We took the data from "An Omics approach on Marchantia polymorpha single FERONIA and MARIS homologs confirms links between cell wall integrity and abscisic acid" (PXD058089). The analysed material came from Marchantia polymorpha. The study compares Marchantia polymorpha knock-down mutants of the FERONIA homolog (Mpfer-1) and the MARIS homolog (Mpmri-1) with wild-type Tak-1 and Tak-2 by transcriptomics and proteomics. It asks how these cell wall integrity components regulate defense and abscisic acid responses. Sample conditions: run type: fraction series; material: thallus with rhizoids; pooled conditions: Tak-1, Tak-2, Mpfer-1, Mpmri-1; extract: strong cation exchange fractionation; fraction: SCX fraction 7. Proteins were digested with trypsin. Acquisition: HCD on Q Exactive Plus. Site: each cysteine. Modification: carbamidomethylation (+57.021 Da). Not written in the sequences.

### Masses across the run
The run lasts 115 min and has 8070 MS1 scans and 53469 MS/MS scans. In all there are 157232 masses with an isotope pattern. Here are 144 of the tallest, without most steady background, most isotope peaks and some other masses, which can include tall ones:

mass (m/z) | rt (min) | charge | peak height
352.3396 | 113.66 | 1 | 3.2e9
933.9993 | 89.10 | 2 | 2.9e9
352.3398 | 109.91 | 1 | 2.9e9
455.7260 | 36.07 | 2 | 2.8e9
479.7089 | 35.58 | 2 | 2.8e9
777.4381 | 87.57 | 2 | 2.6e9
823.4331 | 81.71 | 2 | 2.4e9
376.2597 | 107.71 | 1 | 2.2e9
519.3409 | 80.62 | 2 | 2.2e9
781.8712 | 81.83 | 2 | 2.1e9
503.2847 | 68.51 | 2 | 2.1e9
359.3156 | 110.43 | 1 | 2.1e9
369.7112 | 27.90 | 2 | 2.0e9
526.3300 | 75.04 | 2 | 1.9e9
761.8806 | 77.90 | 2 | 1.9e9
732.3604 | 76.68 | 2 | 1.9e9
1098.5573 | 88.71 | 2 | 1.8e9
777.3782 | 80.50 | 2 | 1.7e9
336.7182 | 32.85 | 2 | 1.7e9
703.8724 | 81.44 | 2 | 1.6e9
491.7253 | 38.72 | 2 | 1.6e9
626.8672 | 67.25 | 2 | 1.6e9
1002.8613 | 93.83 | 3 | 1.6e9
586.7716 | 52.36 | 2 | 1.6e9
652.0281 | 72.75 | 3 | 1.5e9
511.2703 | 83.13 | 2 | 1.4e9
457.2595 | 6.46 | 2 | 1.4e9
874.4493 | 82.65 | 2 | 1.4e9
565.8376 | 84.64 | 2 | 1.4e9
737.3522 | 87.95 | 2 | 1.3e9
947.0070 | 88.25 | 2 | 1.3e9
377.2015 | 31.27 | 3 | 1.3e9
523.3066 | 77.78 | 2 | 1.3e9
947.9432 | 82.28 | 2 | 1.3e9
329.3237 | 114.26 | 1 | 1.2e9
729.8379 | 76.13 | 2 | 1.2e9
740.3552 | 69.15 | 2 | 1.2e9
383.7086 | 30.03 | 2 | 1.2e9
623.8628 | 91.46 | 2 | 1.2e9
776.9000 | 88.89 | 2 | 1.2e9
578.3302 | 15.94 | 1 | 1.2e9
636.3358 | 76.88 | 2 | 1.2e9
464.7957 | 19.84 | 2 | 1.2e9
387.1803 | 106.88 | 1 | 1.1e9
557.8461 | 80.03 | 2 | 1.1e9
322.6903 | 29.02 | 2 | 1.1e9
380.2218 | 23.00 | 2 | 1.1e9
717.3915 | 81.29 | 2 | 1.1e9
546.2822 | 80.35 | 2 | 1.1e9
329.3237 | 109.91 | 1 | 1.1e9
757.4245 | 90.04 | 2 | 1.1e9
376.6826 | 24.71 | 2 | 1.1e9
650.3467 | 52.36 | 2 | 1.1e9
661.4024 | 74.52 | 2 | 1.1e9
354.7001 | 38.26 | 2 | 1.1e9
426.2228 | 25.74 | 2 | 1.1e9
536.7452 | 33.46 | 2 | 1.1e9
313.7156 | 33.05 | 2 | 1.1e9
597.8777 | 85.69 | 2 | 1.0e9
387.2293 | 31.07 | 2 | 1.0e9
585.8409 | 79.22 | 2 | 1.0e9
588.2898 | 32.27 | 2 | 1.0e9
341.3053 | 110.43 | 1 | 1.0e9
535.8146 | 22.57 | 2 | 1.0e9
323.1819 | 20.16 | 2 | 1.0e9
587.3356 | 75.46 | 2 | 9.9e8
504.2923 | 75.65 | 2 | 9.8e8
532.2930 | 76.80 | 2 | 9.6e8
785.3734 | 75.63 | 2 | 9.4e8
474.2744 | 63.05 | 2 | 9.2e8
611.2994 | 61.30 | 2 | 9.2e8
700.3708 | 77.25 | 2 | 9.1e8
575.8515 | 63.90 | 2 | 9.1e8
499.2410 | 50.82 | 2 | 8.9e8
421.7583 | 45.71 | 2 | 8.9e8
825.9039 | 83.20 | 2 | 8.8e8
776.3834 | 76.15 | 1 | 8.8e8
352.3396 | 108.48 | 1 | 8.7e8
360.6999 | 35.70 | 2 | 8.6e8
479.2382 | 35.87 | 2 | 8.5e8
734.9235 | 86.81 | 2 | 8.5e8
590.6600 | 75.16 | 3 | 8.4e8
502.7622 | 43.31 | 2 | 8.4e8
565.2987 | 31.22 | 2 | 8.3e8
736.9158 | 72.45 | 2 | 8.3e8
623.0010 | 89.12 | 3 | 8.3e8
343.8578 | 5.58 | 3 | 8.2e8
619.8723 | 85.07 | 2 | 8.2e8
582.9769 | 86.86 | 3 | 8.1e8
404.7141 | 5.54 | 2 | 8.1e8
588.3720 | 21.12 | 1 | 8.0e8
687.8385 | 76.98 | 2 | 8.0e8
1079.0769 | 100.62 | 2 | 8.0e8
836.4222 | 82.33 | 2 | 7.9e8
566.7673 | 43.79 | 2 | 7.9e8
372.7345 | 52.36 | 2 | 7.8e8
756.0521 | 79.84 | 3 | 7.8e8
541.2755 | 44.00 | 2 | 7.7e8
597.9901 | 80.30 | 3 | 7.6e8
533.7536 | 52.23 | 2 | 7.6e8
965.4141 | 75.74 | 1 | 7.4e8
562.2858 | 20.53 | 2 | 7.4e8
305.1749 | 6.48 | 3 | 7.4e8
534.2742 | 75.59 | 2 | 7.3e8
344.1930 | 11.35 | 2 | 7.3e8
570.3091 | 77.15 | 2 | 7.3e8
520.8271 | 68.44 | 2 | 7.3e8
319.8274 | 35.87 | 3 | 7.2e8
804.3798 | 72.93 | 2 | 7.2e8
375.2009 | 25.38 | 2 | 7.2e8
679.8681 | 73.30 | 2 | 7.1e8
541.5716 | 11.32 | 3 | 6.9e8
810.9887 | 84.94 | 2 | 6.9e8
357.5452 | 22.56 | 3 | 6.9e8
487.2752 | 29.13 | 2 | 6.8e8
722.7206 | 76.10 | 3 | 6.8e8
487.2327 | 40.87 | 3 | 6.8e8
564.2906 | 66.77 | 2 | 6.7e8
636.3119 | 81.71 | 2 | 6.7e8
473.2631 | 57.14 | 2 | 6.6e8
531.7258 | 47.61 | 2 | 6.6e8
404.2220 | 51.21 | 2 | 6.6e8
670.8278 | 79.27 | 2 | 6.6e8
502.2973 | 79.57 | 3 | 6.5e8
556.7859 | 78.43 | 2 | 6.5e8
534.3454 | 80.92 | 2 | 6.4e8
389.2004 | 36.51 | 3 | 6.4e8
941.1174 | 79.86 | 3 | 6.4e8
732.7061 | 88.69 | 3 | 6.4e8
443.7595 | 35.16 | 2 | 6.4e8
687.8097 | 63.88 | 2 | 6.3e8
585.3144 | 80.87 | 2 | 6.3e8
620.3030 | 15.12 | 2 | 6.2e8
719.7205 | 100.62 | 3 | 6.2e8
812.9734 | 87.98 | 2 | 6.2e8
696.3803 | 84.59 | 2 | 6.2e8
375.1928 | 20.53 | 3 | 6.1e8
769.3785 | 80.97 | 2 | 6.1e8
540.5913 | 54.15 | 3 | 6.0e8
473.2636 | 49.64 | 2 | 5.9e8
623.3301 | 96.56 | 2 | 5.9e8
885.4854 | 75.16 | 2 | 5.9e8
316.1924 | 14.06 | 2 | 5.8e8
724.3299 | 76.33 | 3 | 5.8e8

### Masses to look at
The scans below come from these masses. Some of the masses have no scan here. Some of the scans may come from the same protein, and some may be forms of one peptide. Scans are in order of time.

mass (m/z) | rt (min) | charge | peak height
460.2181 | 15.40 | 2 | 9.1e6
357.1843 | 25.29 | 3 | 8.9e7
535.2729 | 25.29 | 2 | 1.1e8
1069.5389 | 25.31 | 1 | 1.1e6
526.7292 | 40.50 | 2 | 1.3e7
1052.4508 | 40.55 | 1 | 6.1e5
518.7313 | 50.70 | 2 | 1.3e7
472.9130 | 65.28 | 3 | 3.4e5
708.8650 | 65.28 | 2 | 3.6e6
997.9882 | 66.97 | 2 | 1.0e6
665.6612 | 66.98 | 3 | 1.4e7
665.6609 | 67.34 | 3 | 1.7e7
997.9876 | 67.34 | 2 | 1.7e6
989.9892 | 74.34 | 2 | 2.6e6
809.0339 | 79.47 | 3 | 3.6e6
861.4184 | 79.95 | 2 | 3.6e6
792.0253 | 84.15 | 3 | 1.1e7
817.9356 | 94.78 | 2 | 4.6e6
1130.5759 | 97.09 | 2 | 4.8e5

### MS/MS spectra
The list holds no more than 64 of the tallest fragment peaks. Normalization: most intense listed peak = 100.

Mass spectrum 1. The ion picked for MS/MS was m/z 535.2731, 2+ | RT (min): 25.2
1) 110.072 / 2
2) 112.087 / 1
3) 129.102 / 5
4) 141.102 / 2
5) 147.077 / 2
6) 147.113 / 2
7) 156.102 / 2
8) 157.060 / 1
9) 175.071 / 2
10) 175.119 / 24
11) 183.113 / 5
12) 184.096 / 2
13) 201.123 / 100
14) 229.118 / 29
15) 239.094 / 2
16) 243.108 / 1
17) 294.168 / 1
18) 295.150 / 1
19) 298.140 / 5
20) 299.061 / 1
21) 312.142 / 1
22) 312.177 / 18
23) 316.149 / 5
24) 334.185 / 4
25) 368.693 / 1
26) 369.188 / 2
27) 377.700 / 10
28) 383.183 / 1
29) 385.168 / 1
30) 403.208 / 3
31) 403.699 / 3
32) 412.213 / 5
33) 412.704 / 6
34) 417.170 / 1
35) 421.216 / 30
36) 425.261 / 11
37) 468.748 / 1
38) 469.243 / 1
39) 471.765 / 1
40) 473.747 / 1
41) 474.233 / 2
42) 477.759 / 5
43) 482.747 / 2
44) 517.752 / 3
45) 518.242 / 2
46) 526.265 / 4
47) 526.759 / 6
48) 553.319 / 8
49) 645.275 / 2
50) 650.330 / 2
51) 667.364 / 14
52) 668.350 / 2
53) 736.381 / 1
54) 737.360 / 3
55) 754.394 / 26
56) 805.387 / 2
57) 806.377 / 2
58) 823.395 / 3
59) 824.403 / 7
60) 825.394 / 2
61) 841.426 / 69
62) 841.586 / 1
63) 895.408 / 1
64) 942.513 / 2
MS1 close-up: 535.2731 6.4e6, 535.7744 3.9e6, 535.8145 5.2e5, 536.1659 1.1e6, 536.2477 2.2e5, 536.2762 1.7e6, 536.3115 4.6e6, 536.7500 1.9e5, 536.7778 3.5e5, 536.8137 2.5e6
First choice: DLSSNQLHR
Estimated probability: 0.99
Interpreted peaks:
1) 110.072 / 2 <immonium H>
2) 112.087 / 1 <immonium R-17>
3) 129.102 / 5 <?>
4) 141.102 / 2 <?>
5) 147.077 / 2 <internal-SS-28>
6) 147.113 / 2 <?>
7) 156.102 / 2 <?>
8) 157.060 / 1 <internal-SS-18>
9) 175.071 / 2 <internal-SS>
10) 175.119 / 24 <y1>
11) 183.113 / 5 <?>
12) 184.096 / 2 <?>
13) 201.123 / 100 <a2>
14) 229.118 / 29 <b2>
15) 239.094 / 2 <?>
16) 243.108 / 1 <internal-NQ>
17) 294.168 / 1 <y2-18>
18) 295.150 / 1 <y2-17>
19) 298.140 / 5 <b3-18>
20) 299.061 / 1 <?>
21) 312.142 / 1 <?>
22) 312.177 / 18 <y2>
23) 316.149 / 5 <b3>
24) 334.185 / 4 <y5^2+>
25) 368.693 / 1 <y6-18^2+>
26) 369.188 / 2 <y6-17^2+>
27) 377.700 / 10 <y6^2+>
28) 383.183 / 1 <?>
29) 385.168 / 1 <b4-18>
30) 403.208 / 3 <?>
31) 403.699 / 3 <?>
32) 412.213 / 5 <y7-18^2+>
33) 412.704 / 6 <y7-17^2+>
34) 417.170 / 1 <internal-SSNQ>
35) 421.216 / 30 <y7^2+>
36) 425.261 / 11 <y3>
37) 468.748 / 1 <y8-18^2+>
38) 469.243 / 1 <y8-17^2+>
39) 471.765 / 1 <?>
40) 473.747 / 1 <?>
41) 474.233 / 2 <?>
42) 477.759 / 5 <y8^2+>
43) 482.747 / 2 <?>
44) 517.752 / 3 <?>
45) 518.242 / 2 <?>
46) 526.265 / 4 <precursor-18^2+>
47) 526.759 / 6 <precursor-17^2+>
48) 553.319 / 8 <y4>
49) 645.275 / 2 <?>
50) 650.330 / 2 <y5-17>
51) 667.364 / 14 <y5>
52) 668.350 / 2 <?>
53) 736.381 / 1 <y6-18>
54) 737.360 / 3 <y6-17>
55) 754.394 / 26 <y6>
56) 805.387 / 2 <?>
57) 806.377 / 2 <?>
58) 823.395 / 3 <?>
59) 824.403 / 7 <y7-17>
60) 825.394 / 2 <?>
61) 841.426 / 69 <y7>
62) 841.586 / 1 <?>
63) 895.408 / 1 <?>
64) 942.513 / 2 <?>

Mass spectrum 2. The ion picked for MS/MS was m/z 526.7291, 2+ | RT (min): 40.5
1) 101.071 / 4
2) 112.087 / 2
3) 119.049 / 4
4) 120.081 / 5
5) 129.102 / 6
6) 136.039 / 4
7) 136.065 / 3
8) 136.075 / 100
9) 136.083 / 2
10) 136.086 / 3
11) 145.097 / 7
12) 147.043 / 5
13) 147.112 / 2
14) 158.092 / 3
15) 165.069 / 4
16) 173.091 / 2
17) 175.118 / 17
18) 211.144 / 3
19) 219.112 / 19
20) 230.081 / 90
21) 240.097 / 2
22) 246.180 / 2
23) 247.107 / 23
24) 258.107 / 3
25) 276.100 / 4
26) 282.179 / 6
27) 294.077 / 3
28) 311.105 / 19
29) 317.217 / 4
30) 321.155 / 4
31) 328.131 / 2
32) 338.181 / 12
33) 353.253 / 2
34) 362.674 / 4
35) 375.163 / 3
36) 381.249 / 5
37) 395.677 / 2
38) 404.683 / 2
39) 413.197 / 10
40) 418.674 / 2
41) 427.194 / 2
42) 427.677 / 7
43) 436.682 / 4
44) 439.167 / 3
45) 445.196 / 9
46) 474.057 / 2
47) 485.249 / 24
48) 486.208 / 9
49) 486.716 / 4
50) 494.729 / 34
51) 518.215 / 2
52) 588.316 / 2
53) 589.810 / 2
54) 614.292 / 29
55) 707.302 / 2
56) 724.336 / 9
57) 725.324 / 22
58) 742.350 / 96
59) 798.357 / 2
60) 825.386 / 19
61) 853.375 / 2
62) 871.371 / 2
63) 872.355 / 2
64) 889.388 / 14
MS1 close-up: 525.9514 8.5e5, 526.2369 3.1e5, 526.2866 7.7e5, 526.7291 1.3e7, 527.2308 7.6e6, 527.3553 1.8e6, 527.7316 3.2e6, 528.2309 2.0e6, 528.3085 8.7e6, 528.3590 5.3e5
First choice: YM(+15.99)QEFYR
Estimated probability: 0.99
Interpreted peaks:
1) 101.071 / 4 <immonium Q>
2) 112.087 / 2 <immonium R-17>
3) 119.049 / 4 <?>
4) 120.081 / 5 <immonium F>
5) 129.102 / 6 <?>
6) 136.039 / 4 <?>
7) 136.065 / 3 <?>
8) 136.075 / 100 <immonium Y>
9) 136.083 / 2 <?>
10) 136.086 / 3 <?>
11) 145.097 / 7 <?>
12) 147.043 / 5 <?>
13) 147.112 / 2 <?>
14) 158.092 / 3 <y1-17>
15) 165.069 / 4 <?>
16) 173.091 / 2 <?>
17) 175.118 / 17 <y1>
18) 211.144 / 3 <?>
19) 219.112 / 19 <?>
20) 230.081 / 90 <?>
21) 240.097 / 2 <internal-QE-18>
22) 246.180 / 2 <?>
23) 247.107 / 23 <b2-64>
24) 258.107 / 3 <internal-QE>
25) 276.100 / 4 <internal-M(+15.99)Q>
26) 282.179 / 6 <?>
27) 294.077 / 3 <?>
28) 311.105 / 19 <b2>
29) 317.217 / 4 <?>
30) 321.155 / 4 <y2-17>
31) 328.131 / 2 <?>
32) 338.181 / 12 <y2>
33) 353.253 / 2 <?>
34) 362.674 / 4 <y5-18^2+>
35) 375.163 / 3 <b3-64>
36) 381.249 / 5 <?>
37) 395.677 / 2 <?>
38) 404.683 / 2 <?>
39) 413.197 / 10 <y6-64^2+>
40) 418.674 / 2 <?>
41) 427.194 / 2 <?>
42) 427.677 / 7 <?>
43) 436.682 / 4 <y6-17^2+>
44) 439.167 / 3 <b3>
45) 445.196 / 9 <y6^2+>
46) 474.057 / 2 <?>
47) 485.249 / 24 <y3>
48) 486.208 / 9 <?>
49) 486.716 / 4 <?>
50) 494.729 / 34 <precursor-64^2+>
51) 518.215 / 2 <precursor-17^2+>
52) 588.316 / 2 <?>
53) 589.810 / 2 <?>
54) 614.292 / 29 <y4>
55) 707.302 / 2 <?>
56) 724.336 / 9 <y5-18>
57) 725.324 / 22 <y5-17>
58) 742.350 / 96 <y5>
59) 798.357 / 2 <?>
60) 825.386 / 19 <y6-64>
61) 853.375 / 2 <?>
62) 871.371 / 2 <y6-18>
63) 872.355 / 2 <y6-17>
64) 889.388 / 14 <y6>

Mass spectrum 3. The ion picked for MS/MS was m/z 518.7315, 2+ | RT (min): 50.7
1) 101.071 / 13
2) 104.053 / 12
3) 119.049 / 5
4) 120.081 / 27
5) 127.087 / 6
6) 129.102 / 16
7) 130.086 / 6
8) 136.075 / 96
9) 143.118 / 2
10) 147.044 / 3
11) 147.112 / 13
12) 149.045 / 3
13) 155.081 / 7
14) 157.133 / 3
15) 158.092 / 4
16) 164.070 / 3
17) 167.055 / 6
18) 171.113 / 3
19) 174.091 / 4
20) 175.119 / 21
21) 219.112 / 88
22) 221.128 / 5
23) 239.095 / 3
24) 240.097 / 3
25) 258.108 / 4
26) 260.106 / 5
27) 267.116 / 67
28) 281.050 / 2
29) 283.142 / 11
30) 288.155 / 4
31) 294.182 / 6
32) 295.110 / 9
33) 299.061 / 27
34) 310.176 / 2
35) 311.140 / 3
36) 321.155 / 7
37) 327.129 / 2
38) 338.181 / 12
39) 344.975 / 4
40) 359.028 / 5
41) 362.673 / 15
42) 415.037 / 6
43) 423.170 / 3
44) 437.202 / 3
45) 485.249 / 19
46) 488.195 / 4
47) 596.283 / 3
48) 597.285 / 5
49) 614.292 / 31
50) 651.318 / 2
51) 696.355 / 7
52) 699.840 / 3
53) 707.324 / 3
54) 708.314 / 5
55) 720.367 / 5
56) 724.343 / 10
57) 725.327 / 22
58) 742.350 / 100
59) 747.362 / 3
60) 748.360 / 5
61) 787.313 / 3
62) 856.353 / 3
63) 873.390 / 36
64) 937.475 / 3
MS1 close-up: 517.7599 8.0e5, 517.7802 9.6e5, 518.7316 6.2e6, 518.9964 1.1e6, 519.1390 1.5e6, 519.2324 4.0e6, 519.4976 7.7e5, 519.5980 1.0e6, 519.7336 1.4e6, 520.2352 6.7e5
Compared with scan 2, the neutral mass is about 16.00 Da lighter. Recurring here: that scan's y1, y2, y3, y4 and y5. Moved by the same mass, divided by the ion's charge: scan 2's b2 to 295.110, b3 to 423.170, y6 to 873.390, y6^2+ to 437.202.
First choice: YMQEFYR
Estimated probability: 0.99
Interpreted peaks:
1) 101.071 / 13 <immonium Q>
2) 104.053 / 12 <immonium M>
3) 119.049 / 5 <?>
4) 120.081 / 27 <immonium F>
5) 127.087 / 6 <?>
6) 129.102 / 16 <?>
7) 130.086 / 6 <?>
8) 136.075 / 96 <immonium Y>
9) 143.118 / 2 <?>
10) 147.044 / 3 <?>
11) 147.112 / 13 <?>
12) 149.045 / 3 <?>
13) 155.081 / 7 <?>
14) 157.133 / 3 <?>
15) 158.092 / 4 <y1-17>
16) 164.070 / 3 <?>
17) 167.055 / 6 <?>
18) 171.113 / 3 <?>
19) 174.091 / 4 <?>
20) 175.119 / 21 <y1>
21) 219.112 / 88 <?>
22) 221.128 / 5 <?>
23) 239.095 / 3 <?>
24) 240.097 / 3 <internal-QE-18>
25) 258.108 / 4 <internal-QE>
26) 260.106 / 5 <internal-MQ>
27) 267.116 / 67 <a2>
28) 281.050 / 2 <?>
29) 283.142 / 11 <internal-FY-28>
30) 288.155 / 4 <?>
31) 294.182 / 6 <?>
32) 295.110 / 9 <b2>
33) 299.061 / 27 <?>
34) 310.176 / 2 <?>
35) 311.140 / 3 <internal-FY>
36) 321.155 / 7 <y2-17>
37) 327.129 / 2 <?>
38) 338.181 / 12 <y2>
39) 344.975 / 4 <?>
40) 359.028 / 5 <?>
41) 362.673 / 15 <y5-18^2+>
42) 415.037 / 6 <?>
43) 423.170 / 3 <b3>
44) 437.202 / 3 <y6^2+>
45) 485.249 / 19 <y3>
46) 488.195 / 4 <?>
47) 596.283 / 3 <y4-18>
48) 597.285 / 5 <?>
49) 614.292 / 31 <y4>
50) 651.318 / 2 <?>
51) 696.355 / 7 <?>
52) 699.840 / 3 <?>
53) 707.324 / 3 <?>
54) 708.314 / 5 <?>
55) 720.367 / 5 <?>
56) 724.343 / 10 <y5-18>
57) 725.327 / 22 <y5-17>
58) 742.350 / 100 <y5>
59) 747.362 / 3 <?>
60) 748.360 / 5 <?>
61) 787.313 / 3 <?>
62) 856.353 / 3 <?>
63) 873.390 / 36 <y6>
64) 937.475 / 3 <?>

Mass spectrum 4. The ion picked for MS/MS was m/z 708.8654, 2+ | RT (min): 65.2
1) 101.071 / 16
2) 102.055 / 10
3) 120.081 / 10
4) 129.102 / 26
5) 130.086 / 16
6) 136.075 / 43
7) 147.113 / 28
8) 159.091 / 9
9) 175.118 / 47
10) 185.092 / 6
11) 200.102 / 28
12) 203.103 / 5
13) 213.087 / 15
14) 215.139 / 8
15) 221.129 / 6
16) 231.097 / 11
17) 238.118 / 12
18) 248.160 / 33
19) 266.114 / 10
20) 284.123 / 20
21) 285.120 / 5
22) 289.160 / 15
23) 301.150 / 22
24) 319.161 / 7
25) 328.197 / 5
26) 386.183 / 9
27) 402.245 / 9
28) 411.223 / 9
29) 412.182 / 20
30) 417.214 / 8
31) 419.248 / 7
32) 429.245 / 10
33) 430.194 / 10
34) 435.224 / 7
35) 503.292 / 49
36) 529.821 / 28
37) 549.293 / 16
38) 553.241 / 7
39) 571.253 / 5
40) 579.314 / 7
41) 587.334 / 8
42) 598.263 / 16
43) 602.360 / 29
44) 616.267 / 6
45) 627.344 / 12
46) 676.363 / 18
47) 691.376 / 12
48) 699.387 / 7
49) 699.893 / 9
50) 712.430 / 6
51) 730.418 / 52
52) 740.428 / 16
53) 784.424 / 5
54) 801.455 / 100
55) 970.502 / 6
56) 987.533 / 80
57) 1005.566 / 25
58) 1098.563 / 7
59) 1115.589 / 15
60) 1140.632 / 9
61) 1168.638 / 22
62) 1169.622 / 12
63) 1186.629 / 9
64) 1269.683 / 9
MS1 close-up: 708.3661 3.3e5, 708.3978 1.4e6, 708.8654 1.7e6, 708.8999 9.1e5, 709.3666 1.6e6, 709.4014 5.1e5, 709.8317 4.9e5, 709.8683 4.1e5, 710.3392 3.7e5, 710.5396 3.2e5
First choice: ETAQWAQVTINR
Estimated probability: 0.99
Interpreted peaks:
1) 101.071 / 16 <immonium Q>
2) 102.055 / 10 <a1>
3) 120.081 / 10 <?>
4) 129.102 / 26 <?>
5) 130.086 / 16 <?>
6) 136.075 / 43 <?>
7) 147.113 / 28 <?>
8) 159.091 / 9 <immonium W>
9) 175.118 / 47 <y1>
10) 185.092 / 6 <?>
11) 200.102 / 28 <internal-AQ>
12) 203.103 / 5 <a2>
13) 213.087 / 15 <b2-18>
14) 215.139 / 8 <internal-TI>
15) 221.129 / 6 <?>
16) 231.097 / 11 <b2>
17) 238.118 / 12 <?>
18) 248.160 / 33 <?>
19) 266.114 / 10 <?>
20) 284.123 / 20 <b3-18>
21) 285.120 / 5 <?>
22) 289.160 / 15 <y2>
23) 301.150 / 22 <internal-TAQ>
24) 319.161 / 7 <?>
25) 328.197 / 5 <?>
26) 386.183 / 9 <internal-AQW>
27) 402.245 / 9 <y3>
28) 411.223 / 9 <?>
29) 412.182 / 20 <b4-18>
30) 417.214 / 8 <?>
31) 419.248 / 7 <?>
32) 429.245 / 10 <?>
33) 430.194 / 10 <b4>
34) 435.224 / 7 <?>
35) 503.292 / 49 <y4>
36) 529.821 / 28 <?>
37) 549.293 / 16 <y9-18^2+>
38) 553.241 / 7 <?>
39) 571.253 / 5 <?>
40) 579.314 / 7 <?>
41) 587.334 / 8 <?>
42) 598.263 / 16 <b5-18>
43) 602.360 / 29 <y5>
44) 616.267 / 6 <b5>
45) 627.344 / 12 <?>
46) 676.363 / 18 <?>
47) 691.376 / 12 <?>
48) 699.387 / 7 <?>
49) 699.893 / 9 <?>
50) 712.430 / 6 <?>
51) 730.418 / 52 <y6>
52) 740.428 / 16 <?>
53) 784.424 / 5 <y7-17>
54) 801.455 / 100 <y7>
55) 970.502 / 6 <y8-17>
56) 987.533 / 80 <y8>
57) 1005.566 / 25 <?>
58) 1098.563 / 7 <y9-17>
59) 1115.589 / 15 <y9>
60) 1140.632 / 9 <?>
61) 1168.638 / 22 <?>
62) 1169.622 / 12 <?>
63) 1186.629 / 9 <y10>
64) 1269.683 / 9 <?>
Likely interfering peptide: LEDLRIPPAYTK (2+, m/z 708.40): y1 147.113, y2 248.160, y3 411.223, y5 579.314, b5 627.344, y6 676.363, b6 740.428, b9 1005.566, b10 1168.638, b11 1269.683

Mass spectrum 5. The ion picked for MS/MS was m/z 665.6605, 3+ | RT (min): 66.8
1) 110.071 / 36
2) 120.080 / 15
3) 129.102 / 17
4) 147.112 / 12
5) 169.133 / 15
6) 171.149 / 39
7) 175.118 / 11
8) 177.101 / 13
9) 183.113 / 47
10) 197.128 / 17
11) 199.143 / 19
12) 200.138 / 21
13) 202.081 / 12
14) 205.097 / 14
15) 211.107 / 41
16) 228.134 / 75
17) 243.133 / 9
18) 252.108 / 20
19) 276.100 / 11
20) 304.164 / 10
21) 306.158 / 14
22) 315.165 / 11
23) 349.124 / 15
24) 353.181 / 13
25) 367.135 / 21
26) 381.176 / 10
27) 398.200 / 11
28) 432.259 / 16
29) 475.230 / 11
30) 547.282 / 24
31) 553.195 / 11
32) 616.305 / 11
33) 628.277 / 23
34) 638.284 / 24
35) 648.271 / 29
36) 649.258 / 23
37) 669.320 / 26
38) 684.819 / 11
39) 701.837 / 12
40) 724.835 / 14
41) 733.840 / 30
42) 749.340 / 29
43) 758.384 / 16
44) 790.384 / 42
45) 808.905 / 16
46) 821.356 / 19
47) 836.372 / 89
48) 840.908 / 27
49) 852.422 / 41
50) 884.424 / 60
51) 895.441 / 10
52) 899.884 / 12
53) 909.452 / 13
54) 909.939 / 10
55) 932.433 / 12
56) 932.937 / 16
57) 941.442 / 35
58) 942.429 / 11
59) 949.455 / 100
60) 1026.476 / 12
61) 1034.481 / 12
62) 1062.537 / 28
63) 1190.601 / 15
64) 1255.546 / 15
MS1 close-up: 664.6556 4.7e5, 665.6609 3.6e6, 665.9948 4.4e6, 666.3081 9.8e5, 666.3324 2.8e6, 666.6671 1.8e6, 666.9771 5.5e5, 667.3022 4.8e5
First choice: LNSTLEM(+15.99)QILSSDDREK
Estimated probability: 0.99
Interpreted peaks:
1) 110.071 / 36 <?>
2) 120.080 / 15 <?>
3) 129.102 / 17 <y1-18>
4) 147.112 / 12 <y1>
5) 169.133 / 15 <?>
6) 171.149 / 39 <?>
7) 175.118 / 11 <?>
8) 177.101 / 13 <?>
9) 183.113 / 47 <?>
10) 197.128 / 17 <?>
11) 199.143 / 19 <?>
12) 200.138 / 21 <a2>
13) 202.081 / 12 <internal-NS>
14) 205.097 / 14 <?>
15) 211.107 / 41 <b2-17>
16) 228.134 / 75 <b2>
17) 243.133 / 9 <internal-LE>
18) 252.108 / 20 <?>
19) 276.100 / 11 <internal-M(+15.99)Q>
20) 304.164 / 10 <?>
21) 306.158 / 14 <?>
22) 315.165 / 11 <b3>
23) 349.124 / 15 <?>
24) 353.181 / 13 <?>
25) 367.135 / 21 <?>
26) 381.176 / 10 <?>
27) 398.200 / 11 <b4-18>
28) 432.259 / 16 <y3>
29) 475.230 / 11 <y8^2+>
30) 547.282 / 24 <y4>
31) 553.195 / 11 <?>
32) 616.305 / 11 <?>
33) 628.277 / 23 <?>
34) 638.284 / 24 <?>
35) 648.271 / 29 <?>
36) 649.258 / 23 <?>
37) 669.320 / 26 <y11^2+>
38) 684.819 / 11 <?>
39) 701.837 / 12 <y12-64^2+>
40) 724.835 / 14 <y12-18^2+>
41) 733.840 / 30 <y12^2+>
42) 749.340 / 29 <y6>
43) 758.384 / 16 <y13-64^2+>
44) 790.384 / 42 <y13^2+>
45) 808.905 / 16 <y14-64^2+>
46) 821.356 / 19 <?>
47) 836.372 / 89 <y7>
48) 840.908 / 27 <y14^2+>
49) 852.422 / 41 <y15-64^2+>
50) 884.424 / 60 <y15^2+>
51) 895.441 / 10 <?>
52) 899.884 / 12 <?>
53) 909.452 / 13 <?>
54) 909.939 / 10 <?>
55) 932.433 / 12 <y8-17>
56) 932.937 / 16 <y16-17^2+>
57) 941.442 / 35 <y16^2+>
58) 942.429 / 11 <?>
59) 949.455 / 100 <y8>
60) 1026.476 / 12 <?>
61) 1034.481 / 12 <?>
62) 1062.537 / 28 <y9>
63) 1190.601 / 15 <y10>
64) 1255.546 / 15 <?>

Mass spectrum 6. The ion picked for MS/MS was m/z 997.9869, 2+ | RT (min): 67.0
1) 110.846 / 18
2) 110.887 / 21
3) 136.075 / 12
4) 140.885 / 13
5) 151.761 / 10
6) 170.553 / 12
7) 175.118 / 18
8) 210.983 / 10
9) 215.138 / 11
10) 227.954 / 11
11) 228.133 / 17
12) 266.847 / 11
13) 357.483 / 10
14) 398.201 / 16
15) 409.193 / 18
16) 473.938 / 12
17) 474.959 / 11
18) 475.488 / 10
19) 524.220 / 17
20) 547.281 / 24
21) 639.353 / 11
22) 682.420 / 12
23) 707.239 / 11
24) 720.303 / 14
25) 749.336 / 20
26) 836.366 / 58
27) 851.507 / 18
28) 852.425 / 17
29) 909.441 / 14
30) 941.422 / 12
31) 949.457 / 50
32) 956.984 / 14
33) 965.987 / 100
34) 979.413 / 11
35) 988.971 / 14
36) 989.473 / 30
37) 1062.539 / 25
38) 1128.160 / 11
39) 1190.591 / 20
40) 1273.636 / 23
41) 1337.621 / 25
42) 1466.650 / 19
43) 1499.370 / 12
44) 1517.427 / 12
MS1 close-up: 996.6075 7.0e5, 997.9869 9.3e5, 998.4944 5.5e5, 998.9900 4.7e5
The same neutral mass as scan 5, in a different charge state and at about the same time. Shared peaks include that scan's b2, y4, y6, y7, y8, y9, y10 and y16^2+.
First choice: LNSTLEM(+15.99)QILSSDDREK
Estimated probability: 0.99
Interpreted peaks:
1) 110.846 / 18 <?>
2) 110.887 / 21 <?>
3) 136.075 / 12 <?>
4) 140.885 / 13 <?>
5) 151.761 / 10 <?>
6) 170.553 / 12 <?>
7) 175.118 / 18 <?>
8) 210.983 / 10 <?>
9) 215.138 / 11 <?>
10) 227.954 / 11 <?>
11) 228.133 / 17 <b2>
12) 266.847 / 11 <?>
13) 357.483 / 10 <?>
14) 398.201 / 16 <b4-18>
15) 409.193 / 18 <?>
16) 473.938 / 12 <?>
17) 474.959 / 11 <?>
18) 475.488 / 10 <?>
19) 524.220 / 17 <?>
20) 547.281 / 24 <y4>
21) 639.353 / 11 <?>
22) 682.420 / 12 <?>
23) 707.239 / 11 <?>
24) 720.303 / 14 <?>
25) 749.336 / 20 <y6>
26) 836.366 / 58 <y7>
27) 851.507 / 18 <?>
28) 852.425 / 17 <?>
29) 909.441 / 14 <y16-64^2+>
30) 941.422 / 12 <y16^2+>
31) 949.457 / 50 <y8>
32) 956.984 / 14 <?>
33) 965.987 / 100 <precursor-64^2+>
34) 979.413 / 11 <?>
35) 988.971 / 14 <precursor-18^2+>
36) 989.473 / 30 <precursor-17^2+>
37) 1062.539 / 25 <y9>
38) 1128.160 / 11 <?>
39) 1190.591 / 20 <y10>
40) 1273.636 / 23 <y11-64>
41) 1337.621 / 25 <y11>
42) 1466.650 / 19 <y12>
43) 1499.370 / 12 <?>
44) 1517.427 / 12 <?>

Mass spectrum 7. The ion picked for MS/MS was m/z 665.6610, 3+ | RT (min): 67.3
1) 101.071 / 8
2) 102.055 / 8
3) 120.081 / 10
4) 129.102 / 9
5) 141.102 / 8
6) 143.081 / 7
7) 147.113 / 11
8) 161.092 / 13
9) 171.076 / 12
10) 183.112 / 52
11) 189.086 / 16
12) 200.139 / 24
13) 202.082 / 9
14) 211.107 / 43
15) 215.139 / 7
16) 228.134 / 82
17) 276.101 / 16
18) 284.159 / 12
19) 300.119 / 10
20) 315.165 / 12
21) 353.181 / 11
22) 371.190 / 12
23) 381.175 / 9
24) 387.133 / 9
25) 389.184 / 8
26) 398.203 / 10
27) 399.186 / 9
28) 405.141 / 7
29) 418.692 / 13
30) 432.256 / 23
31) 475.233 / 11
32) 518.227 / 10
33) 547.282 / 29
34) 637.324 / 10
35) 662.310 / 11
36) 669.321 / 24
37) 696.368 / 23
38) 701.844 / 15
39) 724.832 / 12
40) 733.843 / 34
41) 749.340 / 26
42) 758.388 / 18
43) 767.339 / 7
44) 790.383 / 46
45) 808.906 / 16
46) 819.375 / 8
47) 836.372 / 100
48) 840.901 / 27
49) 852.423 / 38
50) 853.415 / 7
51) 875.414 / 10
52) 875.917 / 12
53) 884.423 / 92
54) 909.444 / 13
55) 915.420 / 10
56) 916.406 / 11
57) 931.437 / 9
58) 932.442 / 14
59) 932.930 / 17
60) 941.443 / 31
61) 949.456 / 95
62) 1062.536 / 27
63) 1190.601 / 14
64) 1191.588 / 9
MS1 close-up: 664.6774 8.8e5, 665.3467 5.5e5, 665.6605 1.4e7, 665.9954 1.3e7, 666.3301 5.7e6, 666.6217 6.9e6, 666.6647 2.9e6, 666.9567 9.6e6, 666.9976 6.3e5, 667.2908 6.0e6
The same precursor as scan 5. The peaks in common include that scan's y9, y10, y11^2+, y12^2+, y13^2+, y14^2+, y15^2+ and y16^2+.
First choice: LNSTLEM(+15.99)QILSSDDREK
Estimated probability: 0.99
Interpreted peaks:
1) 101.071 / 8 <immonium Q>
2) 102.055 / 8 <immonium E>
3) 120.081 / 10 <?>
4) 129.102 / 9 <y1-18>
5) 141.102 / 8 <?>
6) 143.081 / 7 <?>
7) 147.113 / 11 <y1>
8) 161.092 / 13 <internal-ST-28>
9) 171.076 / 12 <internal-ST-18>
10) 183.112 / 52 <?>
11) 189.086 / 16 <internal-ST>
12) 200.139 / 24 <a2>
13) 202.082 / 9 <internal-NS>
14) 211.107 / 43 <b2-17>
15) 215.139 / 7 <internal-TL>
16) 228.134 / 82 <b2>
17) 276.101 / 16 <internal-M(+15.99)Q>
18) 284.159 / 12 <?>
19) 300.119 / 10 <?>
20) 315.165 / 12 <b3>
21) 353.181 / 11 <?>
22) 371.190 / 12 <?>
23) 381.175 / 9 <?>
24) 387.133 / 9 <internal-EM(+15.99)Q-18>
25) 389.184 / 8 <internal-M(+15.99)QI>
26) 398.203 / 10 <b4-18>
27) 399.186 / 9 <b4-17>
28) 405.141 / 7 <internal-EM(+15.99)Q>
29) 418.692 / 13 <y7^2+>
30) 432.256 / 23 <y3>
31) 475.233 / 11 <y8^2+>
32) 518.227 / 10 <internal-LEM(+15.99)Q>
33) 547.282 / 29 <y4>
34) 637.324 / 10 <y11-64^2+>
35) 662.310 / 11 <y5>
36) 669.321 / 24 <y11^2+>
37) 696.368 / 23 <?>
38) 701.844 / 15 <y12-64^2+>
39) 724.832 / 12 <y12-18^2+>
40) 733.843 / 34 <y12^2+>
41) 749.340 / 26 <y6>
42) 758.388 / 18 <y13-64^2+>
43) 767.339 / 7 <?>
44) 790.383 / 46 <y13^2+>
45) 808.906 / 16 <y14-64^2+>
46) 819.375 / 8 <?>
47) 836.372 / 100 <y7>
48) 840.901 / 27 <y14^2+>
49) 852.423 / 38 <y15-64^2+>
50) 853.415 / 7 <?>
51) 875.414 / 10 <y15-18^2+>
52) 875.917 / 12 <y15-17^2+>
53) 884.423 / 92 <y15^2+>
54) 909.444 / 13 <y16-64^2+>
55) 915.420 / 10 <b8-18>
56) 916.406 / 11 <b8-17>
57) 931.437 / 9 <y8-18>
58) 932.442 / 14 <?>
59) 932.930 / 17 <y16-17^2+>
60) 941.443 / 31 <y16^2+>
61) 949.456 / 95 <y8>
62) 1062.536 / 27 <y9>
63) 1190.601 / 14 <y10>
64) 1191.588 / 9 <?>

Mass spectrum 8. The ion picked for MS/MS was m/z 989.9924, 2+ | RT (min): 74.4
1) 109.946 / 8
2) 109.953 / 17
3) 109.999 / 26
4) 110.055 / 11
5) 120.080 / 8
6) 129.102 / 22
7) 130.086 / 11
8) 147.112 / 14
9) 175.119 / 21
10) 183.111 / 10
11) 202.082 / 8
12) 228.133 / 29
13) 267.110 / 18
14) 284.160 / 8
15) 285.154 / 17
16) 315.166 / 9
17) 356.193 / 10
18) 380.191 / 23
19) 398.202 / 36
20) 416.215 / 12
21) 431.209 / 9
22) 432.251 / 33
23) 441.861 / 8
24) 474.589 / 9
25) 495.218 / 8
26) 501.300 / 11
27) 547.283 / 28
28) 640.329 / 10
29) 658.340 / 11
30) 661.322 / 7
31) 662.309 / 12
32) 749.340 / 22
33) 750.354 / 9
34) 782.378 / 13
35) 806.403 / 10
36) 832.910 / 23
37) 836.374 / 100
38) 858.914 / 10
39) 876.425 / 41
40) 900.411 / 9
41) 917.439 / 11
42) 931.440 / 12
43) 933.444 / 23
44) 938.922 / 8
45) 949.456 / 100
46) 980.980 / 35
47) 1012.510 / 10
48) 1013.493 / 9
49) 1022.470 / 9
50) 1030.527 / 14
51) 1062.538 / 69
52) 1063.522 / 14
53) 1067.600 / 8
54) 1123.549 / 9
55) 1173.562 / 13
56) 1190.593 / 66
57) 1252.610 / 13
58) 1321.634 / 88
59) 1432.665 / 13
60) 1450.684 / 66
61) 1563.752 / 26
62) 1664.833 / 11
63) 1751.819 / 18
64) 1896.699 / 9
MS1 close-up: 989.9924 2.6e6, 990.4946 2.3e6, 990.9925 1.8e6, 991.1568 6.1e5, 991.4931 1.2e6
Relative to scan 6, the neutral mass is about 15.99 Da lighter. The peaks in common include that scan's b2, y4, y6, y7, y8, y9 and y10. Shifted by that mass, divided by the ion's charge: that scan's y11 to 1321.634, y12 to 1450.684, y16^2+ to 933.444.
First choice: LNSTLEMQILSSDDREK
Estimated probability: 0.99
Interpreted peaks:
1) 109.946 / 8 <?>
2) 109.953 / 17 <?>
3) 109.999 / 26 <?>
4) 110.055 / 11 <?>
5) 120.080 / 8 <?>
6) 129.102 / 22 <y1-18>
7) 130.086 / 11 <y1-17>
8) 147.112 / 14 <y1>
9) 175.119 / 21 <?>
10) 183.111 / 10 <?>
11) 202.082 / 8 <internal-NS>
12) 228.133 / 29 <b2>
13) 267.110 / 18 <?>
14) 284.160 / 8 <?>
15) 285.154 / 17 <?>
16) 315.166 / 9 <b3>
17) 356.193 / 10 <?>
18) 380.191 / 23 <?>
19) 398.202 / 36 <b4-18>
20) 416.215 / 12 <b4>
21) 431.209 / 9 <internal-STLE>
22) 432.251 / 33 <y3>
23) 441.861 / 8 <?>
24) 474.589 / 9 <?>
25) 495.218 / 8 <?>
26) 501.300 / 11 <?>
27) 547.283 / 28 <y4>
28) 640.329 / 10 <b6-18>
29) 658.340 / 11 <b6>
30) 661.322 / 7 <y11^2+>
31) 662.309 / 12 <y5>
32) 749.340 / 22 <y6>
33) 750.354 / 9 <?>
34) 782.378 / 13 <y13^2+>
35) 806.403 / 10 <?>
36) 832.910 / 23 <y14^2+>
37) 836.374 / 100 <y7>
38) 858.914 / 10 <?>
39) 876.425 / 41 <y15^2+>
40) 900.411 / 9 <b8-17>
41) 917.439 / 11 <b8>
42) 931.440 / 12 <y8-18>
43) 933.444 / 23 <y16^2+>
44) 938.922 / 8 <?>
45) 949.456 / 100 <y8>
46) 980.980 / 35 <precursor-18^2+>
47) 1012.510 / 10 <b9-18>
48) 1013.493 / 9 <b9-17>
49) 1022.470 / 9 <?>
50) 1030.527 / 14 <b9>
51) 1062.538 / 69 <y9>
52) 1063.522 / 14 <?>
53) 1067.600 / 8 <?>
54) 1123.549 / 9 <?>
55) 1173.562 / 13 <y10-17>
56) 1190.593 / 66 <y10>
57) 1252.610 / 13 <?>
58) 1321.634 / 88 <y11>
59) 1432.665 / 13 <y12-18>
60) 1450.684 / 66 <y12>
61) 1563.752 / 26 <y13>
62) 1664.833 / 11 <y14>
63) 1751.819 / 18 <y15>
64) 1896.699 / 9 <?>

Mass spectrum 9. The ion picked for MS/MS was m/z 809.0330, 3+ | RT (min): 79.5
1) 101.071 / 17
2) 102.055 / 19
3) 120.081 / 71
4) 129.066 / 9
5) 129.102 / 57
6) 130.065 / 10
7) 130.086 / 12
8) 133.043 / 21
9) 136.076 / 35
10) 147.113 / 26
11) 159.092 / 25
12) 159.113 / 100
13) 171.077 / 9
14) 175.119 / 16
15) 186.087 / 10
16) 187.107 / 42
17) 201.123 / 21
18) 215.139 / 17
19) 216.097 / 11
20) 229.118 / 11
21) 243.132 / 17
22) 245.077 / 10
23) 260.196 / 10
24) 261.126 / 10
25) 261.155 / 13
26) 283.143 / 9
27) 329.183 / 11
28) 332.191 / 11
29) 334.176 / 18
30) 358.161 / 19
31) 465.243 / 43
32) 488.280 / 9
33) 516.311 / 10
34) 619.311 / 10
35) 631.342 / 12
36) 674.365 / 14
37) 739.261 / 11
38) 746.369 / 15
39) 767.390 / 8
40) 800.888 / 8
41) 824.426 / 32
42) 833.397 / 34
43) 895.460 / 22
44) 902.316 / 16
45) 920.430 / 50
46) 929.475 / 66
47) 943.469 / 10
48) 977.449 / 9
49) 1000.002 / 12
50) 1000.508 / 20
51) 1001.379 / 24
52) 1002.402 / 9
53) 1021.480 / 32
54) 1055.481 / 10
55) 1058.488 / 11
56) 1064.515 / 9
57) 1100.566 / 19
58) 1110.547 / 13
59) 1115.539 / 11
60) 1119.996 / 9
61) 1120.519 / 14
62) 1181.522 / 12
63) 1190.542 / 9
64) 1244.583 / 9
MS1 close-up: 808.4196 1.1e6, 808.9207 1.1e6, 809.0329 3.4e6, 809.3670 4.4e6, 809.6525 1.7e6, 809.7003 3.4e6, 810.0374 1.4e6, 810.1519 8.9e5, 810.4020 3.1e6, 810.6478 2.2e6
First choice: SVFYKDFLDECTSSDDQQLK
Estimated probability: 0.99
Interpreted peaks:
1) 101.071 / 17 <immonium Q>
2) 102.055 / 19 <immonium E>
3) 120.081 / 71 <immonium F>
4) 129.066 / 9 <?>
5) 129.102 / 57 <y1-18>
6) 130.065 / 10 <?>
7) 130.086 / 12 <y1-17>
8) 133.043 / 21 <immonium C(cam)>
9) 136.076 / 35 <immonium Y>
10) 147.113 / 26 <y1>
11) 159.092 / 25 <?>
12) 159.113 / 100 <a2>
13) 171.077 / 9 <?>
14) 175.119 / 16 <?>
15) 186.087 / 10 <?>
16) 187.107 / 42 <b2>
17) 201.123 / 21 <internal-LD-28>
18) 215.139 / 17 <?>
19) 216.097 / 11 <?>
20) 229.118 / 11 <internal-LD>
21) 243.132 / 17 <?>
22) 245.077 / 10 <internal-DE>
23) 260.196 / 10 <y2>
24) 261.126 / 10 <?>
25) 261.155 / 13 <?>
26) 283.143 / 9 <?>
27) 329.183 / 11 <?>
28) 332.191 / 11 <?>
29) 334.176 / 18 <b3>
30) 358.161 / 19 <internal-LDE>
31) 465.243 / 43 <?>
32) 488.280 / 9 <?>
33) 516.311 / 10 <y4>
34) 619.311 / 10 <?>
35) 631.342 / 12 <y5>
36) 674.365 / 14 <?>
37) 739.261 / 11 <?>
38) 746.369 / 15 <y6>
39) 767.390 / 8 <?>
40) 800.888 / 8 <?>
41) 824.426 / 32 <?>
42) 833.397 / 34 <y7>
43) 895.460 / 22 <?>
44) 902.316 / 16 <?>
45) 920.430 / 50 <y8>
46) 929.475 / 66 <?>
47) 943.469 / 10 <?>
48) 977.449 / 9 <?>
49) 1000.002 / 12 <?>
50) 1000.508 / 20 <b8>
51) 1001.379 / 24 <?>
52) 1002.402 / 9 <?>
53) 1021.480 / 32 <y9>
54) 1055.481 / 10 <?>
55) 1058.488 / 11 <?>
56) 1064.515 / 9 <?>
57) 1100.566 / 19 <?>
58) 1110.547 / 13 <?>
59) 1115.539 / 11 <b9>
60) 1119.996 / 9 <y18^2+>
61) 1120.519 / 14 <?>
62) 1181.522 / 12 <y10>
63) 1190.542 / 9 <?>
64) 1244.583 / 9 <b10>

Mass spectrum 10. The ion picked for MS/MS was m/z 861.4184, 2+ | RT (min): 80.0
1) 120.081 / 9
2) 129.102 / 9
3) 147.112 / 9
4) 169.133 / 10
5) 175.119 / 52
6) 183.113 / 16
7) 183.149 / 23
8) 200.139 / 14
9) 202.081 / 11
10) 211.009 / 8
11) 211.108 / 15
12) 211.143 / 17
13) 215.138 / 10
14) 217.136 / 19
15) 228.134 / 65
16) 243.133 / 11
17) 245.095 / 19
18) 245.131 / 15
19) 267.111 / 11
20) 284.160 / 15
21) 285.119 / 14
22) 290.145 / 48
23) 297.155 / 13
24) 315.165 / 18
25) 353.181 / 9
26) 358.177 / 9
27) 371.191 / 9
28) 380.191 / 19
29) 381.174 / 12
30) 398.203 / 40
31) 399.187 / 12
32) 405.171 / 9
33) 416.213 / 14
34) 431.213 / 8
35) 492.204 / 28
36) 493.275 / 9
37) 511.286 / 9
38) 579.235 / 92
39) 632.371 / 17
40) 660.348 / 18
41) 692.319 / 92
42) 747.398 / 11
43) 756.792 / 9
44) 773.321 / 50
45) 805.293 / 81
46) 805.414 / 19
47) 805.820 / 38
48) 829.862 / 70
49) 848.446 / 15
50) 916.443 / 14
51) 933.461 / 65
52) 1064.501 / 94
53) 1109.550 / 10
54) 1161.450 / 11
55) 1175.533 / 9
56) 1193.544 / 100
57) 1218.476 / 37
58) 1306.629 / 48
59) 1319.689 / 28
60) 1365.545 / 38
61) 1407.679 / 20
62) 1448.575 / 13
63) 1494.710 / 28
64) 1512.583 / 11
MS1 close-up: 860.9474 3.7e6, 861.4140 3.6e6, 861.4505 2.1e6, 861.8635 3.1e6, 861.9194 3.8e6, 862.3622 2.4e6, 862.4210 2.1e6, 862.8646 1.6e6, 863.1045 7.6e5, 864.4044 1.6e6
Relative to scan 8, the neutral mass is about 257.15 Da lighter. Shared peaks include scan 8's b2, b3 and b4. Shifted by that mass: that scan's y5 to 405.171 (y3 here), y6 to 492.204 (y4 here), y7 to 579.235 (y5 here), y8 to 692.319 (y6 here), y10 to 933.461 (y8 here).
First choice: LNSTLEMQILSSDDR
Estimated probability: 0.99
Interpreted peaks:
1) 120.081 / 9 <?>
2) 129.102 / 9 <?>
3) 147.112 / 9 <?>
4) 169.133 / 10 <?>
5) 175.119 / 52 <y1>
6) 183.113 / 16 <?>
7) 183.149 / 23 <?>
8) 200.139 / 14 <a2>
9) 202.081 / 11 <internal-NS>
10) 211.009 / 8 <?>
11) 211.108 / 15 <b2-17>
12) 211.143 / 17 <?>
13) 215.138 / 10 <internal-TL>
14) 217.136 / 19 <?>
15) 228.134 / 65 <b2>
16) 243.133 / 11 <internal-LE>
17) 245.095 / 19 <?>
18) 245.131 / 15 <?>
19) 267.111 / 11 <?>
20) 284.160 / 15 <?>
21) 285.119 / 14 <?>
22) 290.145 / 48 <y2>
23) 297.155 / 13 <b3-18>
24) 315.165 / 18 <b3>
25) 353.181 / 9 <?>
26) 358.177 / 9 <?>
27) 371.191 / 9 <?>
28) 380.191 / 19 <?>
29) 381.174 / 12 <?>
30) 398.203 / 40 <b4-18>
31) 399.187 / 12 <b4-17>
32) 405.171 / 9 <y3>
33) 416.213 / 14 <b4>
34) 431.213 / 8 <internal-STLE>
35) 492.204 / 28 <y4>
36) 493.275 / 9 <?>
37) 511.286 / 9 <b5-18>
38) 579.235 / 92 <y5>
39) 632.371 / 17 <?>
40) 660.348 / 18 <?>
41) 692.319 / 92 <y6>
42) 747.398 / 11 <?>
43) 756.792 / 9 <?>
44) 773.321 / 50 <?>
45) 805.293 / 81 <?>
46) 805.414 / 19 <?>
47) 805.820 / 38 <?>
48) 829.862 / 70 <?>
49) 848.446 / 15 <?>
50) 916.443 / 14 <y8-17>
51) 933.461 / 65 <y8>
52) 1064.501 / 94 <y9>
53) 1109.550 / 10 <?>
54) 1161.450 / 11 <?>
55) 1175.533 / 9 <y10-18>
56) 1193.544 / 100 <y10>
57) 1218.476 / 37 <?>
58) 1306.629 / 48 <y11>
59) 1319.689 / 28 <?>
60) 1365.545 / 38 <?>
61) 1407.679 / 20 <y12>
62) 1448.575 / 13 <?>
63) 1494.710 / 28 <y13>
64) 1512.583 / 11 <?>

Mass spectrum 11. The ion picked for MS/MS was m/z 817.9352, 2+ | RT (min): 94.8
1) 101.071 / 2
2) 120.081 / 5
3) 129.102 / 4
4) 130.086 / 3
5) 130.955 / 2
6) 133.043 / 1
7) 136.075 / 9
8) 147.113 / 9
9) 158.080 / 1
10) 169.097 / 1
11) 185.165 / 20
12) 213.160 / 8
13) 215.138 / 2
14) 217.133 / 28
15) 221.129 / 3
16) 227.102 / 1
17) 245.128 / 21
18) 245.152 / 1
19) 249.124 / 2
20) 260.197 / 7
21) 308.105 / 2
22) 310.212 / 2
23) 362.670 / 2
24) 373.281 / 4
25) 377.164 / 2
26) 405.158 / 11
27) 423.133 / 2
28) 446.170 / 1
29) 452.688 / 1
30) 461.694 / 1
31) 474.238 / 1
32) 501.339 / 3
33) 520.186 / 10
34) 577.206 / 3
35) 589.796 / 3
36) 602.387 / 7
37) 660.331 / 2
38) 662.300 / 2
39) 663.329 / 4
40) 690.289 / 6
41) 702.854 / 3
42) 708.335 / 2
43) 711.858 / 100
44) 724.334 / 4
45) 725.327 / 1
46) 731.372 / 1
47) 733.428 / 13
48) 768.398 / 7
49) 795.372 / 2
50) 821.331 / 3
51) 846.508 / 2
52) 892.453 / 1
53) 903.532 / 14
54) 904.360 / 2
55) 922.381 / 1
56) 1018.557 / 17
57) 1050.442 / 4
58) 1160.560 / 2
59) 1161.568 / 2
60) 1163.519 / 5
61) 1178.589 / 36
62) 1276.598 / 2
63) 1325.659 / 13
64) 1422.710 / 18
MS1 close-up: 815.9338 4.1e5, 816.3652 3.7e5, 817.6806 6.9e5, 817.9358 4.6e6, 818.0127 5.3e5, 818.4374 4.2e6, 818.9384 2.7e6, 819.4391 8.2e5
First choice: VLPFCDGIMTQLLK
Estimated probability: 0.99
Interpreted peaks:
1) 101.071 / 2 <immonium Q>
2) 120.081 / 5 <immonium F>
3) 129.102 / 4 <y1-18>
4) 130.086 / 3 <y1-17>
5) 130.955 / 2 <?>
6) 133.043 / 1 <immonium C(cam)>
7) 136.075 / 9 <?>
8) 147.113 / 9 <y1>
9) 158.080 / 1 <?>
10) 169.097 / 1 <?>
11) 185.165 / 20 <a2>
12) 213.160 / 8 <b2>
13) 215.138 / 2 <?>
14) 217.133 / 28 <internal-PF-28>
15) 221.129 / 3 <?>
16) 227.102 / 1 <?>
17) 245.128 / 21 <internal-PF>
18) 245.152 / 1 <?>
19) 249.124 / 2 <?>
20) 260.197 / 7 <y2>
21) 308.105 / 2 <internal-FC>
22) 310.212 / 2 <b3>
23) 362.670 / 2 <?>
24) 373.281 / 4 <y3>
25) 377.164 / 2 <?>
26) 405.158 / 11 <internal-PFC>
27) 423.133 / 2 <internal-FCD>
28) 446.170 / 1 <internal-CDGI>
29) 452.688 / 1 <?>
30) 461.694 / 1 <?>
31) 474.238 / 1 <internal-IMTQ>
32) 501.339 / 3 <y4>
33) 520.186 / 10 <internal-PFCD>
34) 577.206 / 3 <internal-PFCDG>
35) 589.796 / 3 <y10^2+>
36) 602.387 / 7 <y5>
37) 660.331 / 2 <?>
38) 662.300 / 2 <?>
39) 663.329 / 4 <y11^2+>
40) 690.289 / 6 <internal-PFCDGI>
41) 702.854 / 3 <y12-18^2+>
42) 708.335 / 2 <?>
43) 711.858 / 100 <y12^2+>
44) 724.334 / 4 <?>
45) 725.327 / 1 <?>
46) 731.372 / 1 <?>
47) 733.428 / 13 <y6>
48) 768.398 / 7 <y13^2+>
49) 795.372 / 2 <?>
50) 821.331 / 3 <?>
51) 846.508 / 2 <y7>
52) 892.453 / 1 <?>
53) 903.532 / 14 <y8>
54) 904.360 / 2 <?>
55) 922.381 / 1 <?>
56) 1018.557 / 17 <y9>
57) 1050.442 / 4 <?>
58) 1160.560 / 2 <?>
59) 1161.568 / 2 <y10-17>
60) 1163.519 / 5 <?>
61) 1178.589 / 36 <y10>
62) 1276.598 / 2 <?>
63) 1325.659 / 13 <y11>
64) 1422.710 / 18 <y12>

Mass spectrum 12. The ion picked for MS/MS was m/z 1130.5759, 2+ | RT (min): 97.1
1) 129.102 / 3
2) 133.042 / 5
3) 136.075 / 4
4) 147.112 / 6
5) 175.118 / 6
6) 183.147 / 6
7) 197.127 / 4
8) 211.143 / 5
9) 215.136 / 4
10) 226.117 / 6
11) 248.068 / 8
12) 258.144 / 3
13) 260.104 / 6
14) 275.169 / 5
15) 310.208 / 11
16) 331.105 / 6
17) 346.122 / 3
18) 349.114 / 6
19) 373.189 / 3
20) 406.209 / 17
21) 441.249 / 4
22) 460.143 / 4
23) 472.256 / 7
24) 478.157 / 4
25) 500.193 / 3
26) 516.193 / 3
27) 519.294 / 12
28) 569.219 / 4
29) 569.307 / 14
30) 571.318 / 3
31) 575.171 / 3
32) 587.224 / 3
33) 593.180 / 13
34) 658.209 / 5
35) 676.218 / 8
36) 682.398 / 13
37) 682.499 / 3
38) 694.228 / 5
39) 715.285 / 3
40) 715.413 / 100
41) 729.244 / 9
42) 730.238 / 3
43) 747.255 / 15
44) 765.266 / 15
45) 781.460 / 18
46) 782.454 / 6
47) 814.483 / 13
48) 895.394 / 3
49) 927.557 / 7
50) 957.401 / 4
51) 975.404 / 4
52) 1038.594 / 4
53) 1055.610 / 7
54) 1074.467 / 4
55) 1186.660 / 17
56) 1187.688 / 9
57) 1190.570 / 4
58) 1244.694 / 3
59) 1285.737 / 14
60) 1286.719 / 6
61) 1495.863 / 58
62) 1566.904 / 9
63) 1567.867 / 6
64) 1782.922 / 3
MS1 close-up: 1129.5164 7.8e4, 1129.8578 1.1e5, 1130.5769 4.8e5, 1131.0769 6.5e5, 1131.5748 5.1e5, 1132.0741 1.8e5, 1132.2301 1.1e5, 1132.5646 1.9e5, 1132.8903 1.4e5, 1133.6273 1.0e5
First choice: CSTEDTAPIVMQLVPVIMQK
Estimated probability: 0.99
Interpreted peaks:
1) 129.102 / 3 <y1-18>
2) 133.042 / 5 <a1>
3) 136.075 / 4 <?>
4) 147.112 / 6 <y1>
5) 175.118 / 6 <?>
6) 183.147 / 6 <internal-PI-28>
7) 197.127 / 4 <internal-VP>
8) 211.143 / 5 <internal-PI>
9) 215.136 / 4 <?>
10) 226.117 / 6 <?>
11) 248.068 / 8 <b2>
12) 258.144 / 3 <y2-17>
13) 260.104 / 6 <internal-MQ>
14) 275.169 / 5 <y2>
15) 310.208 / 11 <internal-PIV>
16) 331.105 / 6 <b3-18>
17) 346.122 / 3 <internal-TED>
18) 349.114 / 6 <b3>
19) 373.189 / 3 <internal-MQL>
20) 406.209 / 17 <y3>
21) 441.249 / 4 <internal-PIVM>
22) 460.143 / 4 <b4-18>
23) 472.256 / 7 <internal-IVMQ>
24) 478.157 / 4 <b4>
25) 500.193 / 3 <?>
26) 516.193 / 3 <?>
27) 519.294 / 12 <y4>
28) 569.219 / 4 <?>
29) 569.307 / 14 <internal-PIVMQ>
30) 571.318 / 3 <?>
31) 575.171 / 3 <b5-18>
32) 587.224 / 3 <?>
33) 593.180 / 13 <b5>
34) 658.209 / 5 <?>
35) 676.218 / 8 <b6-18>
36) 682.398 / 13 <?>
37) 682.499 / 3 <?>
38) 694.228 / 5 <b6>
39) 715.285 / 3 <?>
40) 715.413 / 100 <y6>
41) 729.244 / 9 <?>
42) 730.238 / 3 <?>
43) 747.255 / 15 <b7-18>
44) 765.266 / 15 <b7>
45) 781.460 / 18 <?>
46) 782.454 / 6 <?>
47) 814.483 / 13 <y7>
48) 895.394 / 3 <?>
49) 927.557 / 7 <y8>
50) 957.401 / 4 <b9-18>
51) 975.404 / 4 <b9>
52) 1038.594 / 4 <y9-17>
53) 1055.610 / 7 <y9>
54) 1074.467 / 4 <b10>
55) 1186.660 / 17 <y10>
56) 1187.688 / 9 <?>
57) 1190.570 / 4 <?>
58) 1244.694 / 3 <?>
59) 1285.737 / 14 <y11>
60) 1286.719 / 6 <?>
61) 1495.863 / 58 <y13>
62) 1566.904 / 9 <y14>
63) 1567.867 / 6 <?>
64) 1782.922 / 3 <?>

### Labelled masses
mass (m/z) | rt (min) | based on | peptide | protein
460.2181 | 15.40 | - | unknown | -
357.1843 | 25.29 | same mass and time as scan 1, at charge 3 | DLSSNQLHR | Importin N-terminal domain-containing protein (A0A176VSM4)
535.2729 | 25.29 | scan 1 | DLSSNQLHR | Importin N-terminal domain-containing protein (A0A176VSM4)
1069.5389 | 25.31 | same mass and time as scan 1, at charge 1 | DLSSNQLHR | Importin N-terminal domain-containing protein (A0A176VSM4)
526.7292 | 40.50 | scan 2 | YM(+15.99)QEFYR | Importin N-terminal domain-containing protein (A0A176VSM4)
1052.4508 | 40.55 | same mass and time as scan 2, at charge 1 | YM(+15.99)QEFYR | Importin N-terminal domain-containing protein (A0A176VSM4)
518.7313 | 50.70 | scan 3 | YMQEFYR | Importin N-terminal domain-containing protein (A0A176VSM4)
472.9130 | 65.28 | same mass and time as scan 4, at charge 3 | ETAQWAQVTINR | Importin N-terminal domain-containing protein (A0A176VSM4)
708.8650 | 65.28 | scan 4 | ETAQWAQVTINR | Importin N-terminal domain-containing protein (A0A176VSM4)
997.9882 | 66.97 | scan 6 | LNSTLEM(+15.99)QILSSDDREK | Importin N-terminal domain-containing protein (A0A176VSM4)
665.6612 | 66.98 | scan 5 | LNSTLEM(+15.99)QILSSDDREK | Importin N-terminal domain-containing protein (A0A176VSM4)
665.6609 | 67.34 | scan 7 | LNSTLEM(+15.99)QILSSDDREK | Importin N-terminal domain-containing protein (A0A176VSM4)
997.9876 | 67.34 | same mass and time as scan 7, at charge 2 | LNSTLEM(+15.99)QILSSDDREK | Importin N-terminal domain-containing protein (A0A176VSM4)
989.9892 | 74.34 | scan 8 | LNSTLEMQILSSDDREK | Importin N-terminal domain-containing protein (A0A176VSM4)
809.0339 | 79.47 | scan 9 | SVFYKDFLDECTSSDDQQLK | Importin N-terminal domain-containing protein (A0A176VSM4)
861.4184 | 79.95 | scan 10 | LNSTLEMQILSSDDR | Importin N-terminal domain-containing protein (A0A176VSM4)
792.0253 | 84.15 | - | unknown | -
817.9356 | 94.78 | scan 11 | VLPFCDGIMTQLLK | Importin N-terminal domain-containing protein (A0A176VSM4)
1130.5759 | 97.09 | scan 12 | CSTEDTAPIVMQLVPVIMQK | Importin N-terminal domain-containing protein (A0A176VSM4)

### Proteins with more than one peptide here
- Scans 1, 2, 3, 4, 5, 6, 7, 8, 9, 10, 11 and 12: 8 peptides of Importin N-terminal domain-containing protein (AXG93_369s1380, A0A176VSM4). These scans cover residues 540-576, 649-655, 688-710 and 839-870 of its 874 residues.